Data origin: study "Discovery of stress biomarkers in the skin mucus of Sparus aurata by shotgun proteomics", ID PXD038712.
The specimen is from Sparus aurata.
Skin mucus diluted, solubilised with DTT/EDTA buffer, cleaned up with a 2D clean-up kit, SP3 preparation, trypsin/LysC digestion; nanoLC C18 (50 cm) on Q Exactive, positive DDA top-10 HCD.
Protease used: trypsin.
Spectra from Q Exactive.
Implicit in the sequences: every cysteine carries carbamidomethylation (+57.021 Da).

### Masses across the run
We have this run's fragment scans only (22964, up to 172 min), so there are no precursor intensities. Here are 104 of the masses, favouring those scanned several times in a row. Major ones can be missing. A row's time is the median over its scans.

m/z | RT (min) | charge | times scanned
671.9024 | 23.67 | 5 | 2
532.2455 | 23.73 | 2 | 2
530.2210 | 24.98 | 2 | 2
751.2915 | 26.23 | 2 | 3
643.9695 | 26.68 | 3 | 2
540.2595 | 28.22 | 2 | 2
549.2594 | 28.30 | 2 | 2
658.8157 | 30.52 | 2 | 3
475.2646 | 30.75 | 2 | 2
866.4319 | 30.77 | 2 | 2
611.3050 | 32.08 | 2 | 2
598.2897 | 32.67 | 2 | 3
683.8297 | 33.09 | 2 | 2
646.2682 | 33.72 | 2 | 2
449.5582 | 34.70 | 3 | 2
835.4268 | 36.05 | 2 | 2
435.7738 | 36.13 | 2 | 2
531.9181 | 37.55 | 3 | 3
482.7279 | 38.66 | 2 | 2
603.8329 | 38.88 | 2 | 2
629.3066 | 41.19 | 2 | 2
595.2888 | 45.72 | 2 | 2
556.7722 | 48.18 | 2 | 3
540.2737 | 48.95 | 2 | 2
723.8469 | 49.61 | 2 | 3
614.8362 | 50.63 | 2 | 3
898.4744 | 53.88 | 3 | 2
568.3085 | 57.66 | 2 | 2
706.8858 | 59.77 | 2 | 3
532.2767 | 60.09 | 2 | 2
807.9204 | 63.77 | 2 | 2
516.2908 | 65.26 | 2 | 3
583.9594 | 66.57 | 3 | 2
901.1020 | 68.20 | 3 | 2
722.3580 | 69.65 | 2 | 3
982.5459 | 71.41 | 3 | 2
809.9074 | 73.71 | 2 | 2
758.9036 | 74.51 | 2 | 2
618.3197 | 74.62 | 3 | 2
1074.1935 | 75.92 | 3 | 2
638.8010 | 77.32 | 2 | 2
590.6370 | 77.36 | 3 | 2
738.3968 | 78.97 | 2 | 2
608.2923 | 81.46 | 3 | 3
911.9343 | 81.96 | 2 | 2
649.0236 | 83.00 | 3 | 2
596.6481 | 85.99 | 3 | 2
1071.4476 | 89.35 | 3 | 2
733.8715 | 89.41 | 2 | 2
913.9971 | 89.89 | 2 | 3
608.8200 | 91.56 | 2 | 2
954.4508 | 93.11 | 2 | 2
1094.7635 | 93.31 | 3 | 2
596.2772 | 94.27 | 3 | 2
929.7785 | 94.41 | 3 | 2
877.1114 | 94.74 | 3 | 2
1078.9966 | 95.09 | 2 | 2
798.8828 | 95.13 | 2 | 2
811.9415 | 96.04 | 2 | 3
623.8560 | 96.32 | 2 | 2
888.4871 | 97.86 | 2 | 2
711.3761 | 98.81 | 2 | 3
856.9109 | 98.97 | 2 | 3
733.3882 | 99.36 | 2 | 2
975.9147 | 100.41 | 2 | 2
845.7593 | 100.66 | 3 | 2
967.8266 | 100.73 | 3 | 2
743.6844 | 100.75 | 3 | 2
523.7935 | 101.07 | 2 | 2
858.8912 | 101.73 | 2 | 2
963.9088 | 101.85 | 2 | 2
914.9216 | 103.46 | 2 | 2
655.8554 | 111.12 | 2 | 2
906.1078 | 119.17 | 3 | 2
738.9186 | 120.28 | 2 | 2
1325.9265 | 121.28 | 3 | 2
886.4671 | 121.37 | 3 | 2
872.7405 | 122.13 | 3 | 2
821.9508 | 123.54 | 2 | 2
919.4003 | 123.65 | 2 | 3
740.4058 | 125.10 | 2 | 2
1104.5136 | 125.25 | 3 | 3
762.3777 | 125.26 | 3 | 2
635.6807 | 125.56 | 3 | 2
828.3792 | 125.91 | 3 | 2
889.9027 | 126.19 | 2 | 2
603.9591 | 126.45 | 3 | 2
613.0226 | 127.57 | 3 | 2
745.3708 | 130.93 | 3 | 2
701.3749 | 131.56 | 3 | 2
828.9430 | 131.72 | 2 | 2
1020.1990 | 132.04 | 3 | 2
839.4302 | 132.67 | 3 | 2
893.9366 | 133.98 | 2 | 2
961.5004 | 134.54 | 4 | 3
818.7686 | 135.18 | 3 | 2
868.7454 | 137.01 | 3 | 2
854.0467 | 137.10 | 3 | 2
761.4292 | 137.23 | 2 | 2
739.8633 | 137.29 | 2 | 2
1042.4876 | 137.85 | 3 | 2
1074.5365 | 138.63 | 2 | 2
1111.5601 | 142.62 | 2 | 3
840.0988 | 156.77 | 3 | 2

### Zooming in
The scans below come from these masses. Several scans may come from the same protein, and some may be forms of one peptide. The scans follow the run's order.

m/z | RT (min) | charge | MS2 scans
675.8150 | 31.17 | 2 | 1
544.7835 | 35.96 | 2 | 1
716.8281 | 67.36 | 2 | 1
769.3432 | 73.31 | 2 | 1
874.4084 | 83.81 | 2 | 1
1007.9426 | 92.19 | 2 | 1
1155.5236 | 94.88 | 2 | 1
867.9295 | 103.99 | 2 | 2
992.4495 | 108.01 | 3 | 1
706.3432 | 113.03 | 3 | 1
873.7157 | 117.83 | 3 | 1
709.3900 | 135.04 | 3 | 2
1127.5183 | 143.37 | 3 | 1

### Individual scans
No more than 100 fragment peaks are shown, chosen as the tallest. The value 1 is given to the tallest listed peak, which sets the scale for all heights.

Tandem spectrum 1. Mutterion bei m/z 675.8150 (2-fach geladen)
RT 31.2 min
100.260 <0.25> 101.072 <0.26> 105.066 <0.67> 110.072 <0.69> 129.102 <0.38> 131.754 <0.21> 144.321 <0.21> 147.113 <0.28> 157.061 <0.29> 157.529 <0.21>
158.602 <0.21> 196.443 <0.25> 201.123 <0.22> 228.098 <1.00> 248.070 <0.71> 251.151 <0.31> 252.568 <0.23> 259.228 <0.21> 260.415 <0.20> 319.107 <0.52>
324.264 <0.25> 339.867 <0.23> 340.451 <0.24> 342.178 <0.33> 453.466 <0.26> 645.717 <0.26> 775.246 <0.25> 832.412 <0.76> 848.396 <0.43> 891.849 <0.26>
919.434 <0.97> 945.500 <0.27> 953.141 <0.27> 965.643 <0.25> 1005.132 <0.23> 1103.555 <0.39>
Matched peaks: 101.072 (Q immonium), 129.102 (y1-H2O), 147.113 (y1), 248.070 (b2), 319.107 (b3), 848.396 (y7), 919.434 (y8), 1103.555 (y10)
Likeliest peptide: SCALAEDTQEVK
Match probability: 90%
Source protein: Cell division cycle and apoptosis regulator protein 1 (CCAR1, A0A671YM82)

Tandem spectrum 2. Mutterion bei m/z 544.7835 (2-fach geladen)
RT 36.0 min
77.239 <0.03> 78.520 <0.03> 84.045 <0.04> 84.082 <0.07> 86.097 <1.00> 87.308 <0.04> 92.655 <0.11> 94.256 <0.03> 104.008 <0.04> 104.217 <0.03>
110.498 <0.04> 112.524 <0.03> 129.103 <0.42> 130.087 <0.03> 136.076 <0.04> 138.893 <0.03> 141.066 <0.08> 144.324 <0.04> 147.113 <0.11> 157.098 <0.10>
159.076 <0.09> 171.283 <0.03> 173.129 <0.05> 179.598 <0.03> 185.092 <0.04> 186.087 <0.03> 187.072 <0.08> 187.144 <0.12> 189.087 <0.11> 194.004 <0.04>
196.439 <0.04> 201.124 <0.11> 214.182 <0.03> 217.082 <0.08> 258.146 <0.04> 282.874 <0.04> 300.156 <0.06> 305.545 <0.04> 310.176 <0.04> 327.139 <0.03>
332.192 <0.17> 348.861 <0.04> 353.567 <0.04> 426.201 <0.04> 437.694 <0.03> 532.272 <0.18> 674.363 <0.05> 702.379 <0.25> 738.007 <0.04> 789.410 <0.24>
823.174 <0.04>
Matched peaks: 84.045 (E-H2O immonium), 84.082 (K-NH3 immonium), 86.097 (L/I immonium), 129.103 (y1-H2O), 130.087 (y1-NH3), 147.113 (y1), 159.076 (a2), 173.129 (LS-CO internal), 186.087 (GQ internal), 187.072 (b2), 201.124 (LS internal), 258.146 (y2-NH3), 300.156 (b3), 332.192 (y3), 426.201 (b5-H2O), 532.272 (y5), 702.379 (y7), 789.410 (y8)
Likeliest peptide: ADLSGIAEGQK
Match probability: 99%
Source protein: Thyroxine-binding globulin (LOC115581111, A0A671VW10)

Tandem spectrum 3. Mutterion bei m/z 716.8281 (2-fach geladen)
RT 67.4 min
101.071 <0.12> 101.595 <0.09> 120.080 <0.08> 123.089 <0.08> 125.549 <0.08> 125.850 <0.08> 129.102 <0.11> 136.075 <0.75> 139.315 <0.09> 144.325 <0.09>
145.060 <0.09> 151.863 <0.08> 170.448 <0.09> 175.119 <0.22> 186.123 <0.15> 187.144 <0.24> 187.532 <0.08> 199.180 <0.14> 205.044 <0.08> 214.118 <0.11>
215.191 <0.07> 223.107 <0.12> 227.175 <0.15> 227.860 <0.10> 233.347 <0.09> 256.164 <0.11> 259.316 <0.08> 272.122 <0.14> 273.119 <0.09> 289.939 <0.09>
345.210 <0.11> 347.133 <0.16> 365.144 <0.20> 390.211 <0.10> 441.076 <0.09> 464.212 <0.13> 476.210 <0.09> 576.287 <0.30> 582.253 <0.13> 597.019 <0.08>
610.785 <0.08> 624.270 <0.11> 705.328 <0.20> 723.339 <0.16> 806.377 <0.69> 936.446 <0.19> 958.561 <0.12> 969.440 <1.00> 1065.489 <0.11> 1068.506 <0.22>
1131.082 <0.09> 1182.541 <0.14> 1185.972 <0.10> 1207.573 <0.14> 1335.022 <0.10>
Matched peaks: 101.071 (Q immonium), 136.075 (Y immonium), 175.119 (y1), 186.123 (NV-CO internal), 214.118 (NV internal), 223.107 (a2), 347.133 (b3-H2O), 365.144 (b3), 390.211 (y3), 464.212 (b4), 576.287 (y4), 705.328 (y5), 806.377 (y6), 969.440 (y7), 1068.506 (y8), 1182.541 (y9)
Likeliest peptide: YSNVYTEWSQR
Match probability: 99%
Source protein: Acylamino-acid-releasing enzyme (apeh, A0A671UUJ9)
Another precursor seems to contribute: LLAAEAAAVGYNDR [z=2] - 227.175 (b2), 624.270 (y5), 723.339 (y6), 936.446 (y9), 1065.489 (y10), 1207.573 (y12)

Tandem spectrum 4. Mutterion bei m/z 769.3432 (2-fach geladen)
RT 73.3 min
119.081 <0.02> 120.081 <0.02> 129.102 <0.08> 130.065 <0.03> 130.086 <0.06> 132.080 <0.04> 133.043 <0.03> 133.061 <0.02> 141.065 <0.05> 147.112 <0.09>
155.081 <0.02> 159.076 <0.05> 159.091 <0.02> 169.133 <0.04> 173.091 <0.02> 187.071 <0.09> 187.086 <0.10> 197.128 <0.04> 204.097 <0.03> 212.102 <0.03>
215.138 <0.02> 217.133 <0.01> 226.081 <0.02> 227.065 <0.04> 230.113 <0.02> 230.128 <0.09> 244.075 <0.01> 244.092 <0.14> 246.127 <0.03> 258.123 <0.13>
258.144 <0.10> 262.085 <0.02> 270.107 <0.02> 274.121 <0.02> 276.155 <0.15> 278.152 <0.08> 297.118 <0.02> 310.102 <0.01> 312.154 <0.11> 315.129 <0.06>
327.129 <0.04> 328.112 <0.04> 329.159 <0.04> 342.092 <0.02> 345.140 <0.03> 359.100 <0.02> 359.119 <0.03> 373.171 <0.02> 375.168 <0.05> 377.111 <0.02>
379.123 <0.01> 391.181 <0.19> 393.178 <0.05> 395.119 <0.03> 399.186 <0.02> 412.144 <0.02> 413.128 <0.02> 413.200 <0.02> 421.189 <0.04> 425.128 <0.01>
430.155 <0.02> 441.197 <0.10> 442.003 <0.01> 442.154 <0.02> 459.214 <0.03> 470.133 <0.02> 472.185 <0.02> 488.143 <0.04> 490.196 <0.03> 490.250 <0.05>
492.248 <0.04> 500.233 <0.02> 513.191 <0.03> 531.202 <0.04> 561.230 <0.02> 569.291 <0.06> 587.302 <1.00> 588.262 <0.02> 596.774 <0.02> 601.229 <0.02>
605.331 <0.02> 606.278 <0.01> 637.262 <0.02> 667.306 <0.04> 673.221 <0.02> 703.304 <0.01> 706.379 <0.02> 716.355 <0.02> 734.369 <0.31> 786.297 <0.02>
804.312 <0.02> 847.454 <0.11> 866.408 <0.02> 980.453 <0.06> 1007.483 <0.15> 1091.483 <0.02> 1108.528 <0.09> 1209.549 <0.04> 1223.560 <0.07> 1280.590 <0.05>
Matched peaks: 120.081 (F immonium), 129.102 (y1-H2O), 130.086 (y1-NH3), 133.043 (C(cam) immonium), 147.112 (y1), 159.076 (a2), 169.133 (PV-CO internal), 187.071 (b2), 197.128 (PV internal), 244.075 (TC-H2O internal), 244.092 (DQ internal), 246.127 (CL-CO internal), 258.144 (y2-H2O), 262.085 (TC internal), 274.121 (CL internal), 276.155 (y2), 297.118 (b3-H2O), 312.154 (PVD internal), 315.129 (b3), 327.129 (QDT-H2O internal), 345.140 (QDT internal), 359.100 (DTC-H2O internal), 359.119 (DQD internal), 373.171 (y3-H2O), 375.168 (TCL internal), 377.111 (DTC internal), 391.181 (y3), 412.144 (b4-H2O), 413.128 (b4-NH3), 421.189 (CLF internal), 430.155 (b4), 441.197 (PVDE internal), 490.196 (DTCL internal), 490.250 (y4), 513.191 (b5-H2O), 531.202 (b5), 569.291 (y5-H2O), 587.302 (y5), 667.306 (y11-H2O++), 673.221 (b6-H2O), 716.355 (y6-H2O), 734.369 (y6), 804.312 (b7), 847.454 (y7), 1007.483 (y8), 1108.528 (y9), 1223.560 (y10)
Likeliest peptide: ADQDTCLFPVDEK
Match probability: 99%
Source protein: glutamine--fructose-6-phosphate transaminase (isomerizing) (GFPT1, A0A671UJ77)
Another precursor seems to contribute: AWATQNCTLVDMK [z=2] - 258.123 (b2), 278.152 (y2), 329.159 (b3), 393.178 (y3), 492.248 (y4), 605.331 (y5), 706.379 (y6), 866.408 (y7), 980.453 (y8), 1209.549 (y10), 1280.590 (y11)

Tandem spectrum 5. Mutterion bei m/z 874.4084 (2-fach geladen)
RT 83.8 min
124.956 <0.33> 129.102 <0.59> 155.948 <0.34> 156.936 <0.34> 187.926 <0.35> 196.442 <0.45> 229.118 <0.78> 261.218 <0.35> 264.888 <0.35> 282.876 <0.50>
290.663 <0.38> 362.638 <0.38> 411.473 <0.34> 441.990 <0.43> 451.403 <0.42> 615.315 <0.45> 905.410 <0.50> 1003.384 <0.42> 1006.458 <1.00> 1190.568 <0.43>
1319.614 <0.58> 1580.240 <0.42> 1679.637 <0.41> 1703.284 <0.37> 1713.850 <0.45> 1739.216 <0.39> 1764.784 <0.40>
Matched peaks: 129.102 (y1-H2O), 229.118 (b2), 905.410 (y7), 1006.458 (y8), 1190.568 (y10), 1319.614 (y11)
Likeliest peptide: IDEAEALTEEELEEK
Match probability: 90%
Source protein: SNF2 related chromatin remodeling ATPase 5 (SMARCA1, A0A671UXN3)

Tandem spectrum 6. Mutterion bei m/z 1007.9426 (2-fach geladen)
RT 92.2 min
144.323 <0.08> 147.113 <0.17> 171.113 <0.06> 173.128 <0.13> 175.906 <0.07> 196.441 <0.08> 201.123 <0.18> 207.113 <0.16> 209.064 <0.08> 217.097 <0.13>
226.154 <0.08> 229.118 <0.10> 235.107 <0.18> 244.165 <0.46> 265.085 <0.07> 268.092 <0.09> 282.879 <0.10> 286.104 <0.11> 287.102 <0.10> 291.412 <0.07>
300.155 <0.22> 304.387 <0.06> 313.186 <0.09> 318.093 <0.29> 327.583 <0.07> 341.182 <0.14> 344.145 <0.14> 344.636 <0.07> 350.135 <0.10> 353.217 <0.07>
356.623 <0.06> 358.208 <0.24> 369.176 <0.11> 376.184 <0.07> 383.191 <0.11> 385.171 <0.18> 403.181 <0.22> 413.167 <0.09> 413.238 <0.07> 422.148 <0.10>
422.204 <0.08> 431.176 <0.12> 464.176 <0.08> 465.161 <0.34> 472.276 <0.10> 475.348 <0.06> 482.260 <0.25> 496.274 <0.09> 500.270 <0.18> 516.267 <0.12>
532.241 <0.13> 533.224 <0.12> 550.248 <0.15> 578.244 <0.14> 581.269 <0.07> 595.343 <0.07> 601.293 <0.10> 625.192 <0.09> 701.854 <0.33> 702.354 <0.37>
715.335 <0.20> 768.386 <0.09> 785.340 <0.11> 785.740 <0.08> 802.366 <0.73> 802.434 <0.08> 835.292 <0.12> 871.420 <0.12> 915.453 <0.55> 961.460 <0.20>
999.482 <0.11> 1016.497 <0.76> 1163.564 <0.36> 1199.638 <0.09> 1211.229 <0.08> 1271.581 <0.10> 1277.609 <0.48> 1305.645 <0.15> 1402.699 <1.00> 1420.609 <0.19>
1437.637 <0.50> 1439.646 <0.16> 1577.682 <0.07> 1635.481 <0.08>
Matched peaks: 147.113 (y1), 173.128 (LS-CO internal), 201.123 (LS internal), 207.113 (a2), 217.097 (b2-H2O), 226.154 (y2-H2O), 229.118 (DL internal), 235.107 (b2), 244.165 (y2), 318.093 (SDD internal), 341.182 (y3-NH3), 344.145 (DDL internal), 350.135 (b3), 358.208 (y3), 422.148 (CNF internal), 431.176 (SDDL internal), 465.161 (b4), 550.248 (a5), 578.244 (b5), 601.293 (y5), 715.335 (y6), 785.340 (y7-NH3), 802.366 (y7), 835.292 (b7-NH3), 915.453 (y8), 999.482 (y9-NH3), 1016.497 (y9), 1163.564 (y10), 1277.609 (y11), 1420.609 (y12-NH3), 1437.637 (y12)
Likeliest peptide: FSDDLCNFTLSNNENPK
Match probability: 99%
Source protein: Serine protease (A0A671UFL1)

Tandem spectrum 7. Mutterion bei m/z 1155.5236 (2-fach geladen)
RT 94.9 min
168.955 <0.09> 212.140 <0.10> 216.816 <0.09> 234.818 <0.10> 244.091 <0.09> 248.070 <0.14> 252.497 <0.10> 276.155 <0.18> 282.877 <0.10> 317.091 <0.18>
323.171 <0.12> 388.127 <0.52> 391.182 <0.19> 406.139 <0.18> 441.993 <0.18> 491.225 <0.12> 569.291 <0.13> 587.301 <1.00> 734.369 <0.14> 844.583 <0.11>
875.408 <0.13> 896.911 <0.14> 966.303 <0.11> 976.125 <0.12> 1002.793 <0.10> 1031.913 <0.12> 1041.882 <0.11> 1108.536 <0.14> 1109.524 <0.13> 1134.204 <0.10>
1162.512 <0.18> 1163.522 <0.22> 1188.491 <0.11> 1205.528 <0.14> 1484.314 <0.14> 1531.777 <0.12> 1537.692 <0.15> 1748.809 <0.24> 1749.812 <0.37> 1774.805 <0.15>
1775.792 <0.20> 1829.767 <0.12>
Relative to scan 4, this peptide measures about 772.36 Da heavier. Shared peaks include that scan's y2, y3, y5, y6 and y9.
Matched peaks: 248.070 (b2), 276.155 (y2), 317.091 (b3-H2O), 388.127 (b4-H2O), 391.182 (y3), 406.139 (b4), 569.291 (y5-H2O), 587.301 (y5), 734.369 (y6), 1108.536 (y9), 1774.805 (y15-NH3)
Likeliest peptide: SCSALPRADQ(+0.98)DTCLFPVDEK
Match probability: 80%
Alternative assignments: SCSALPRADQDTCLFPVDEK with an M+1 precursor [10%]
A deamidated peptide is hard to tell from a heavier isotope of the unmodified one.
Source protein: glutamine--fructose-6-phosphate transaminase (isomerizing) (GFPT1, A0A671UJ77)

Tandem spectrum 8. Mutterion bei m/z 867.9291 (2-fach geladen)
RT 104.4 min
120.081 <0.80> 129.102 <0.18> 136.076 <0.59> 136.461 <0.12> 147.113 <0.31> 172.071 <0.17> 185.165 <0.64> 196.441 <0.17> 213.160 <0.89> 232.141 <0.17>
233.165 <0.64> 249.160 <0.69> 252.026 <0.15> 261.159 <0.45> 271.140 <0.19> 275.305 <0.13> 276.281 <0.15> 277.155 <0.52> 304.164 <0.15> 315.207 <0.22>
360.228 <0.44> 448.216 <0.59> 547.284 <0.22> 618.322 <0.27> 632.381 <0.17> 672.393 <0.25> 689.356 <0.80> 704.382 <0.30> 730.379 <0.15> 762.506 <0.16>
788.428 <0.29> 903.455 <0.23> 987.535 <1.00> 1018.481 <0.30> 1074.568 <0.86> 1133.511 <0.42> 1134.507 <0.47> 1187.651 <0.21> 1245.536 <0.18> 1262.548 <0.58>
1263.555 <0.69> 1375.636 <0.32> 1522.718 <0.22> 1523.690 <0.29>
Matched peaks: 120.081 (F immonium), 185.165 (a2), 213.160 (b2), 232.141 (y2), 233.165 (IF-CO internal), 261.159 (IF internal), 360.228 (b3), 448.216 (y4), 547.284 (y5), 618.322 (y6), 689.356 (y7), 788.428 (y8), 903.455 (y9), 1018.481 (y10), 1133.511 (y11), 1134.507 (y11 M+1), 1245.536 (y12-NH3), 1262.548 (y12), 1263.555 (y12 M+1), 1375.636 (y13)
Likeliest peptide: VIFLEDDDVAAVSEGR
Match probability: 99%
Source protein: glutamine--fructose-6-phosphate transaminase (isomerizing) (GFPT1, A0A671UJ77)
Another precursor seems to contribute: LYVGNLSPSVTVEDLK [z=2] - 147.113 (y1), 277.155 (b2), 704.382 (y6), 987.535 (y9), 1074.568 (y10), 1187.651 (y11)

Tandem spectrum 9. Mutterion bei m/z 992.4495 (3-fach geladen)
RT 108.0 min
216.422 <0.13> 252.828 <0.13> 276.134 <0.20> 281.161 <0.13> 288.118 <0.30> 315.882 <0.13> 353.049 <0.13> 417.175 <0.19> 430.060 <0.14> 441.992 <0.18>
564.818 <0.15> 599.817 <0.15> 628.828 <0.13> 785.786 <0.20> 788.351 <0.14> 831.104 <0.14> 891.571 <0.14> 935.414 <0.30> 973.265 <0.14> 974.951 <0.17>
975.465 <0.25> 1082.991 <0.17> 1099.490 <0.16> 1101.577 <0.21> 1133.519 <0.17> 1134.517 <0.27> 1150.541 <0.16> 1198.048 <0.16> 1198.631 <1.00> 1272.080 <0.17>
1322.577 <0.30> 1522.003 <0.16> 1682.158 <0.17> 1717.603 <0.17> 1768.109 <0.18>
Matched peaks: 288.118 (b3), 417.175 (b4-H2O), 974.951 (y17++), 1082.991 (y19++), 1133.519 (y20++), 1150.541 (y9), 1322.577 (y11)
Likeliest peptide: AESFFQTESPELSSIGDEEETMRVEK
Match probability: 60%
Source protein: Acylamino-acid-releasing enzyme (apeh, A0A671UUJ9), if the peptide is right

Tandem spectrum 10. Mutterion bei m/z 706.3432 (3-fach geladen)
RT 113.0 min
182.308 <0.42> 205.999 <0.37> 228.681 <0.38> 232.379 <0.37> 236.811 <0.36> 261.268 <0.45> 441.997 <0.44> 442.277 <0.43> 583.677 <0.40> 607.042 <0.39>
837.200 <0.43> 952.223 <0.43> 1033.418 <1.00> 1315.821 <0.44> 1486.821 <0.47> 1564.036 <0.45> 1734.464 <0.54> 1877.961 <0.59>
Matched peaks: 442.277 (y4), 1033.418 (b8)
Likeliest peptide: WTRPDMMDVTDVEVGLPR
Match probability: 60%
Source protein: Leukocyte elastase inhibitor (LOC115569725, A0A671Z3A1), if the peptide is right

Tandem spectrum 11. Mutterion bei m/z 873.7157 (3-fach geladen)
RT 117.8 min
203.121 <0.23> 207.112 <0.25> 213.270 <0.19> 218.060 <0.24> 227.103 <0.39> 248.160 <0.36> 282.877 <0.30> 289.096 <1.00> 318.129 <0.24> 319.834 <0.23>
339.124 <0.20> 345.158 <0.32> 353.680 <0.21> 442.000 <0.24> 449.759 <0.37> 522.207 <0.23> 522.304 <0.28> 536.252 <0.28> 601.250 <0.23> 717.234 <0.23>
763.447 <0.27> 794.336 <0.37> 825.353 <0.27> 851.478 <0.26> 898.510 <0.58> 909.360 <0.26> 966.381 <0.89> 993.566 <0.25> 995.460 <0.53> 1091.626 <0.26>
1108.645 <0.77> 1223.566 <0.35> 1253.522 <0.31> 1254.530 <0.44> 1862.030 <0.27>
Matched peaks: 536.252 (y4), 794.336 (y6), 909.360 (y7), 966.381 (y8), 1253.522 (b11), 1254.530 (b11 M+1)
Likeliest peptide: AESFFQTESPELSSIGDEEETMR
Match probability: 60%
Source protein: Acylamino-acid-releasing enzyme (apeh, A0A671UUJ9), if the peptide is right

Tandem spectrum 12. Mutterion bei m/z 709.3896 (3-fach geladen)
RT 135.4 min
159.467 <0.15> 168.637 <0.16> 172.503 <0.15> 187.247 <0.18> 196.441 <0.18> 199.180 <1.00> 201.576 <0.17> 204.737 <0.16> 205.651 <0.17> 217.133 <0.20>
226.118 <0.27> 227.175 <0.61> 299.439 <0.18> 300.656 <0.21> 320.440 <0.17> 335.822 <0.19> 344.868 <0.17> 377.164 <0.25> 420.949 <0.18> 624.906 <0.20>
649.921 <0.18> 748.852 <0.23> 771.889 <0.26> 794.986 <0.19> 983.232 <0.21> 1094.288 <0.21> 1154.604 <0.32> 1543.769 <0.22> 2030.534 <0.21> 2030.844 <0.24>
Matched peaks: 199.180 (a2), 227.175 (b2), 377.164 (y3), 771.889 (y13++), 1154.604 (y10)
Likeliest peptide: IIIPFPQYHLTAEIIDDK
Match probability: 60%
Source protein: Fatty acid binding protein 6 (FABP6, A0A671UIH7), if the peptide is right

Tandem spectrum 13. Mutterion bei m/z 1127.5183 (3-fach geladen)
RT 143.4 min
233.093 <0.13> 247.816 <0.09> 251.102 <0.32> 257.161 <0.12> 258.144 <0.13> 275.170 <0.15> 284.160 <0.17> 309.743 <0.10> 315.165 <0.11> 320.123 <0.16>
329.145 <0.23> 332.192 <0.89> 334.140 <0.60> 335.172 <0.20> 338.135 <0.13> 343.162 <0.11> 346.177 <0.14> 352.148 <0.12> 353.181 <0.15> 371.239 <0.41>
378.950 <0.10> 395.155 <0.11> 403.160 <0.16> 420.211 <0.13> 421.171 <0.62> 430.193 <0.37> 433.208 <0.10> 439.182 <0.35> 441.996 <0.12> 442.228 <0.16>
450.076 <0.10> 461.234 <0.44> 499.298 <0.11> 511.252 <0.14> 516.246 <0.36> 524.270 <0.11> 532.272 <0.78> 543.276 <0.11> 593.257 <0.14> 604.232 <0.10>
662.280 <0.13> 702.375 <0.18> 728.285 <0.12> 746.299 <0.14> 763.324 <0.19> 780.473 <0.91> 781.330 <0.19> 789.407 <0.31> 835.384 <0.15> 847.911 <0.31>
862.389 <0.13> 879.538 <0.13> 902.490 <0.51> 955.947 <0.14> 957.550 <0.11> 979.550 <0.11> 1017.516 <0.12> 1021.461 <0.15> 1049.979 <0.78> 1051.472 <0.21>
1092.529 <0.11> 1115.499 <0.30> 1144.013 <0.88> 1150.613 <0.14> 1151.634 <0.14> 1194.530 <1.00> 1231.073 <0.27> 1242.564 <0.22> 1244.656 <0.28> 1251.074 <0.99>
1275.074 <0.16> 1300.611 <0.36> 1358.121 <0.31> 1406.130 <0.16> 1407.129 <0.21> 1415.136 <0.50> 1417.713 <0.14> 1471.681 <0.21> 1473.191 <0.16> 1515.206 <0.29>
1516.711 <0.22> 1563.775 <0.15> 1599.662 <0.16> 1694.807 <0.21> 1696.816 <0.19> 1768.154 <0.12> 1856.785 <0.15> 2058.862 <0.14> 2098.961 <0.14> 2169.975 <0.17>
Relative to scan 2, the neutral mass is about 2291.98 Da heavier. Shared peaks include scan 2's y3, y5, y7 and y8.
Matched peaks: 233.093 (MT internal), 251.102 (SY internal), 257.161 (y2-H2O), 258.144 (y2-NH3), 275.170 (y2), 315.165 (y3-NH3), 320.123 (FGD internal), 329.145 (NDV internal), 332.192 (y3), 334.140 (b3-H2O), 338.135 (SYS internal), 343.162 (LND internal), 352.148 (b3), 421.171 (b4-H2O), 430.193 (SLND internal), 439.182 (b4), 442.228 (LNDV internal), 461.234 (y4), 532.272 (y5), 702.375 (y7), 763.324 (b7-H2O), 781.330 (b7), 789.407 (y8), 847.911 (y16++), 862.389 (b8-H2O), 902.490 (y9), 955.947 (y18++), 1017.516 (y10), 1021.461 (y19++), 1049.979 (y20++), 1115.499 (y21++), 1144.013 (y22++), 1194.530 (y23++), 1242.564 (y24-NH3++), 1244.656 (y12), 1251.074 (y24++), 1300.611 (y25++), 1358.121 (y26++), 1406.130 (y27-H2O++), 1415.136 (y27++), 1471.681 (y28++), 1515.206 (y29++), 1563.775 (y15), 1694.807 (y16), 2098.961 (y20)
Likeliest peptide: TSYSLNDVLTGMGMTDMFGDRADLSGIAEGQK
Match probability: 99%
Source protein: Thyroxine-binding globulin (LOC115581111, A0A671VW10)

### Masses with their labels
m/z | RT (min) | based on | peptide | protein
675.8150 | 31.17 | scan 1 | SCALAEDTQEVK | CCAR1
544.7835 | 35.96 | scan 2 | ADLSGIAEGQK | Thyroxine-binding globulin (A0A671VW10)
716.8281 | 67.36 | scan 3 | YSNVYTEWSQR | apeh
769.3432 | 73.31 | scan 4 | ADQDTCLFPVDEK | GFPT1
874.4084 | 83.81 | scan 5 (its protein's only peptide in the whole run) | IDEAEALTEEELEEK | SMARCA1 (rests on one peptide)
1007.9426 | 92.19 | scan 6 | FSDDLCNFTLSNNENPK | Serine protease (A0A671UFL1)
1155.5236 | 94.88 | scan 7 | SCSALPRADQ(+0.98)DTCLFPVDEK (uncertain) | GFPT1
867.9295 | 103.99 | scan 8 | VIFLEDDDVAAVSEGR | GFPT1
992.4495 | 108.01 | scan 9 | AESFFQTESPELSSIGDEEETMRVEK (uncertain) | apeh, if the peptide is right
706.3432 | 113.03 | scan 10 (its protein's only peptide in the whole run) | WTRPDMMDVTDVEVGLPR (uncertain) | Leukocyte elastase inhibitor (A0A671Z3A1), if the peptide is right (rests on one peptide)
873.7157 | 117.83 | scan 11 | AESFFQTESPELSSIGDEEETMR (uncertain) | apeh, if the peptide is right
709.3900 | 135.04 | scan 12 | IIIPFPQYHLTAEIIDDK (uncertain) | FABP6, if the peptide is right
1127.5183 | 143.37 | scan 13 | TSYSLNDVLTGMGMTDMFGDRADLSGIAEGQK | Thyroxine-binding globulin (A0A671VW10)

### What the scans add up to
- Scans 2 and 13: 2 peptides of Thyroxine-binding globulin (LOC115581111, A0A671VW10). These scans cover residues 313-344 of its 414 residues.
- Scans 4, 7 and 8: 3 peptides of glutamine--fructose-6-phosphate transaminase (isomerizing) (GFPT1, A0A671UJ77). These scans cover residues 235-254 and 274-289 of its 682 residues.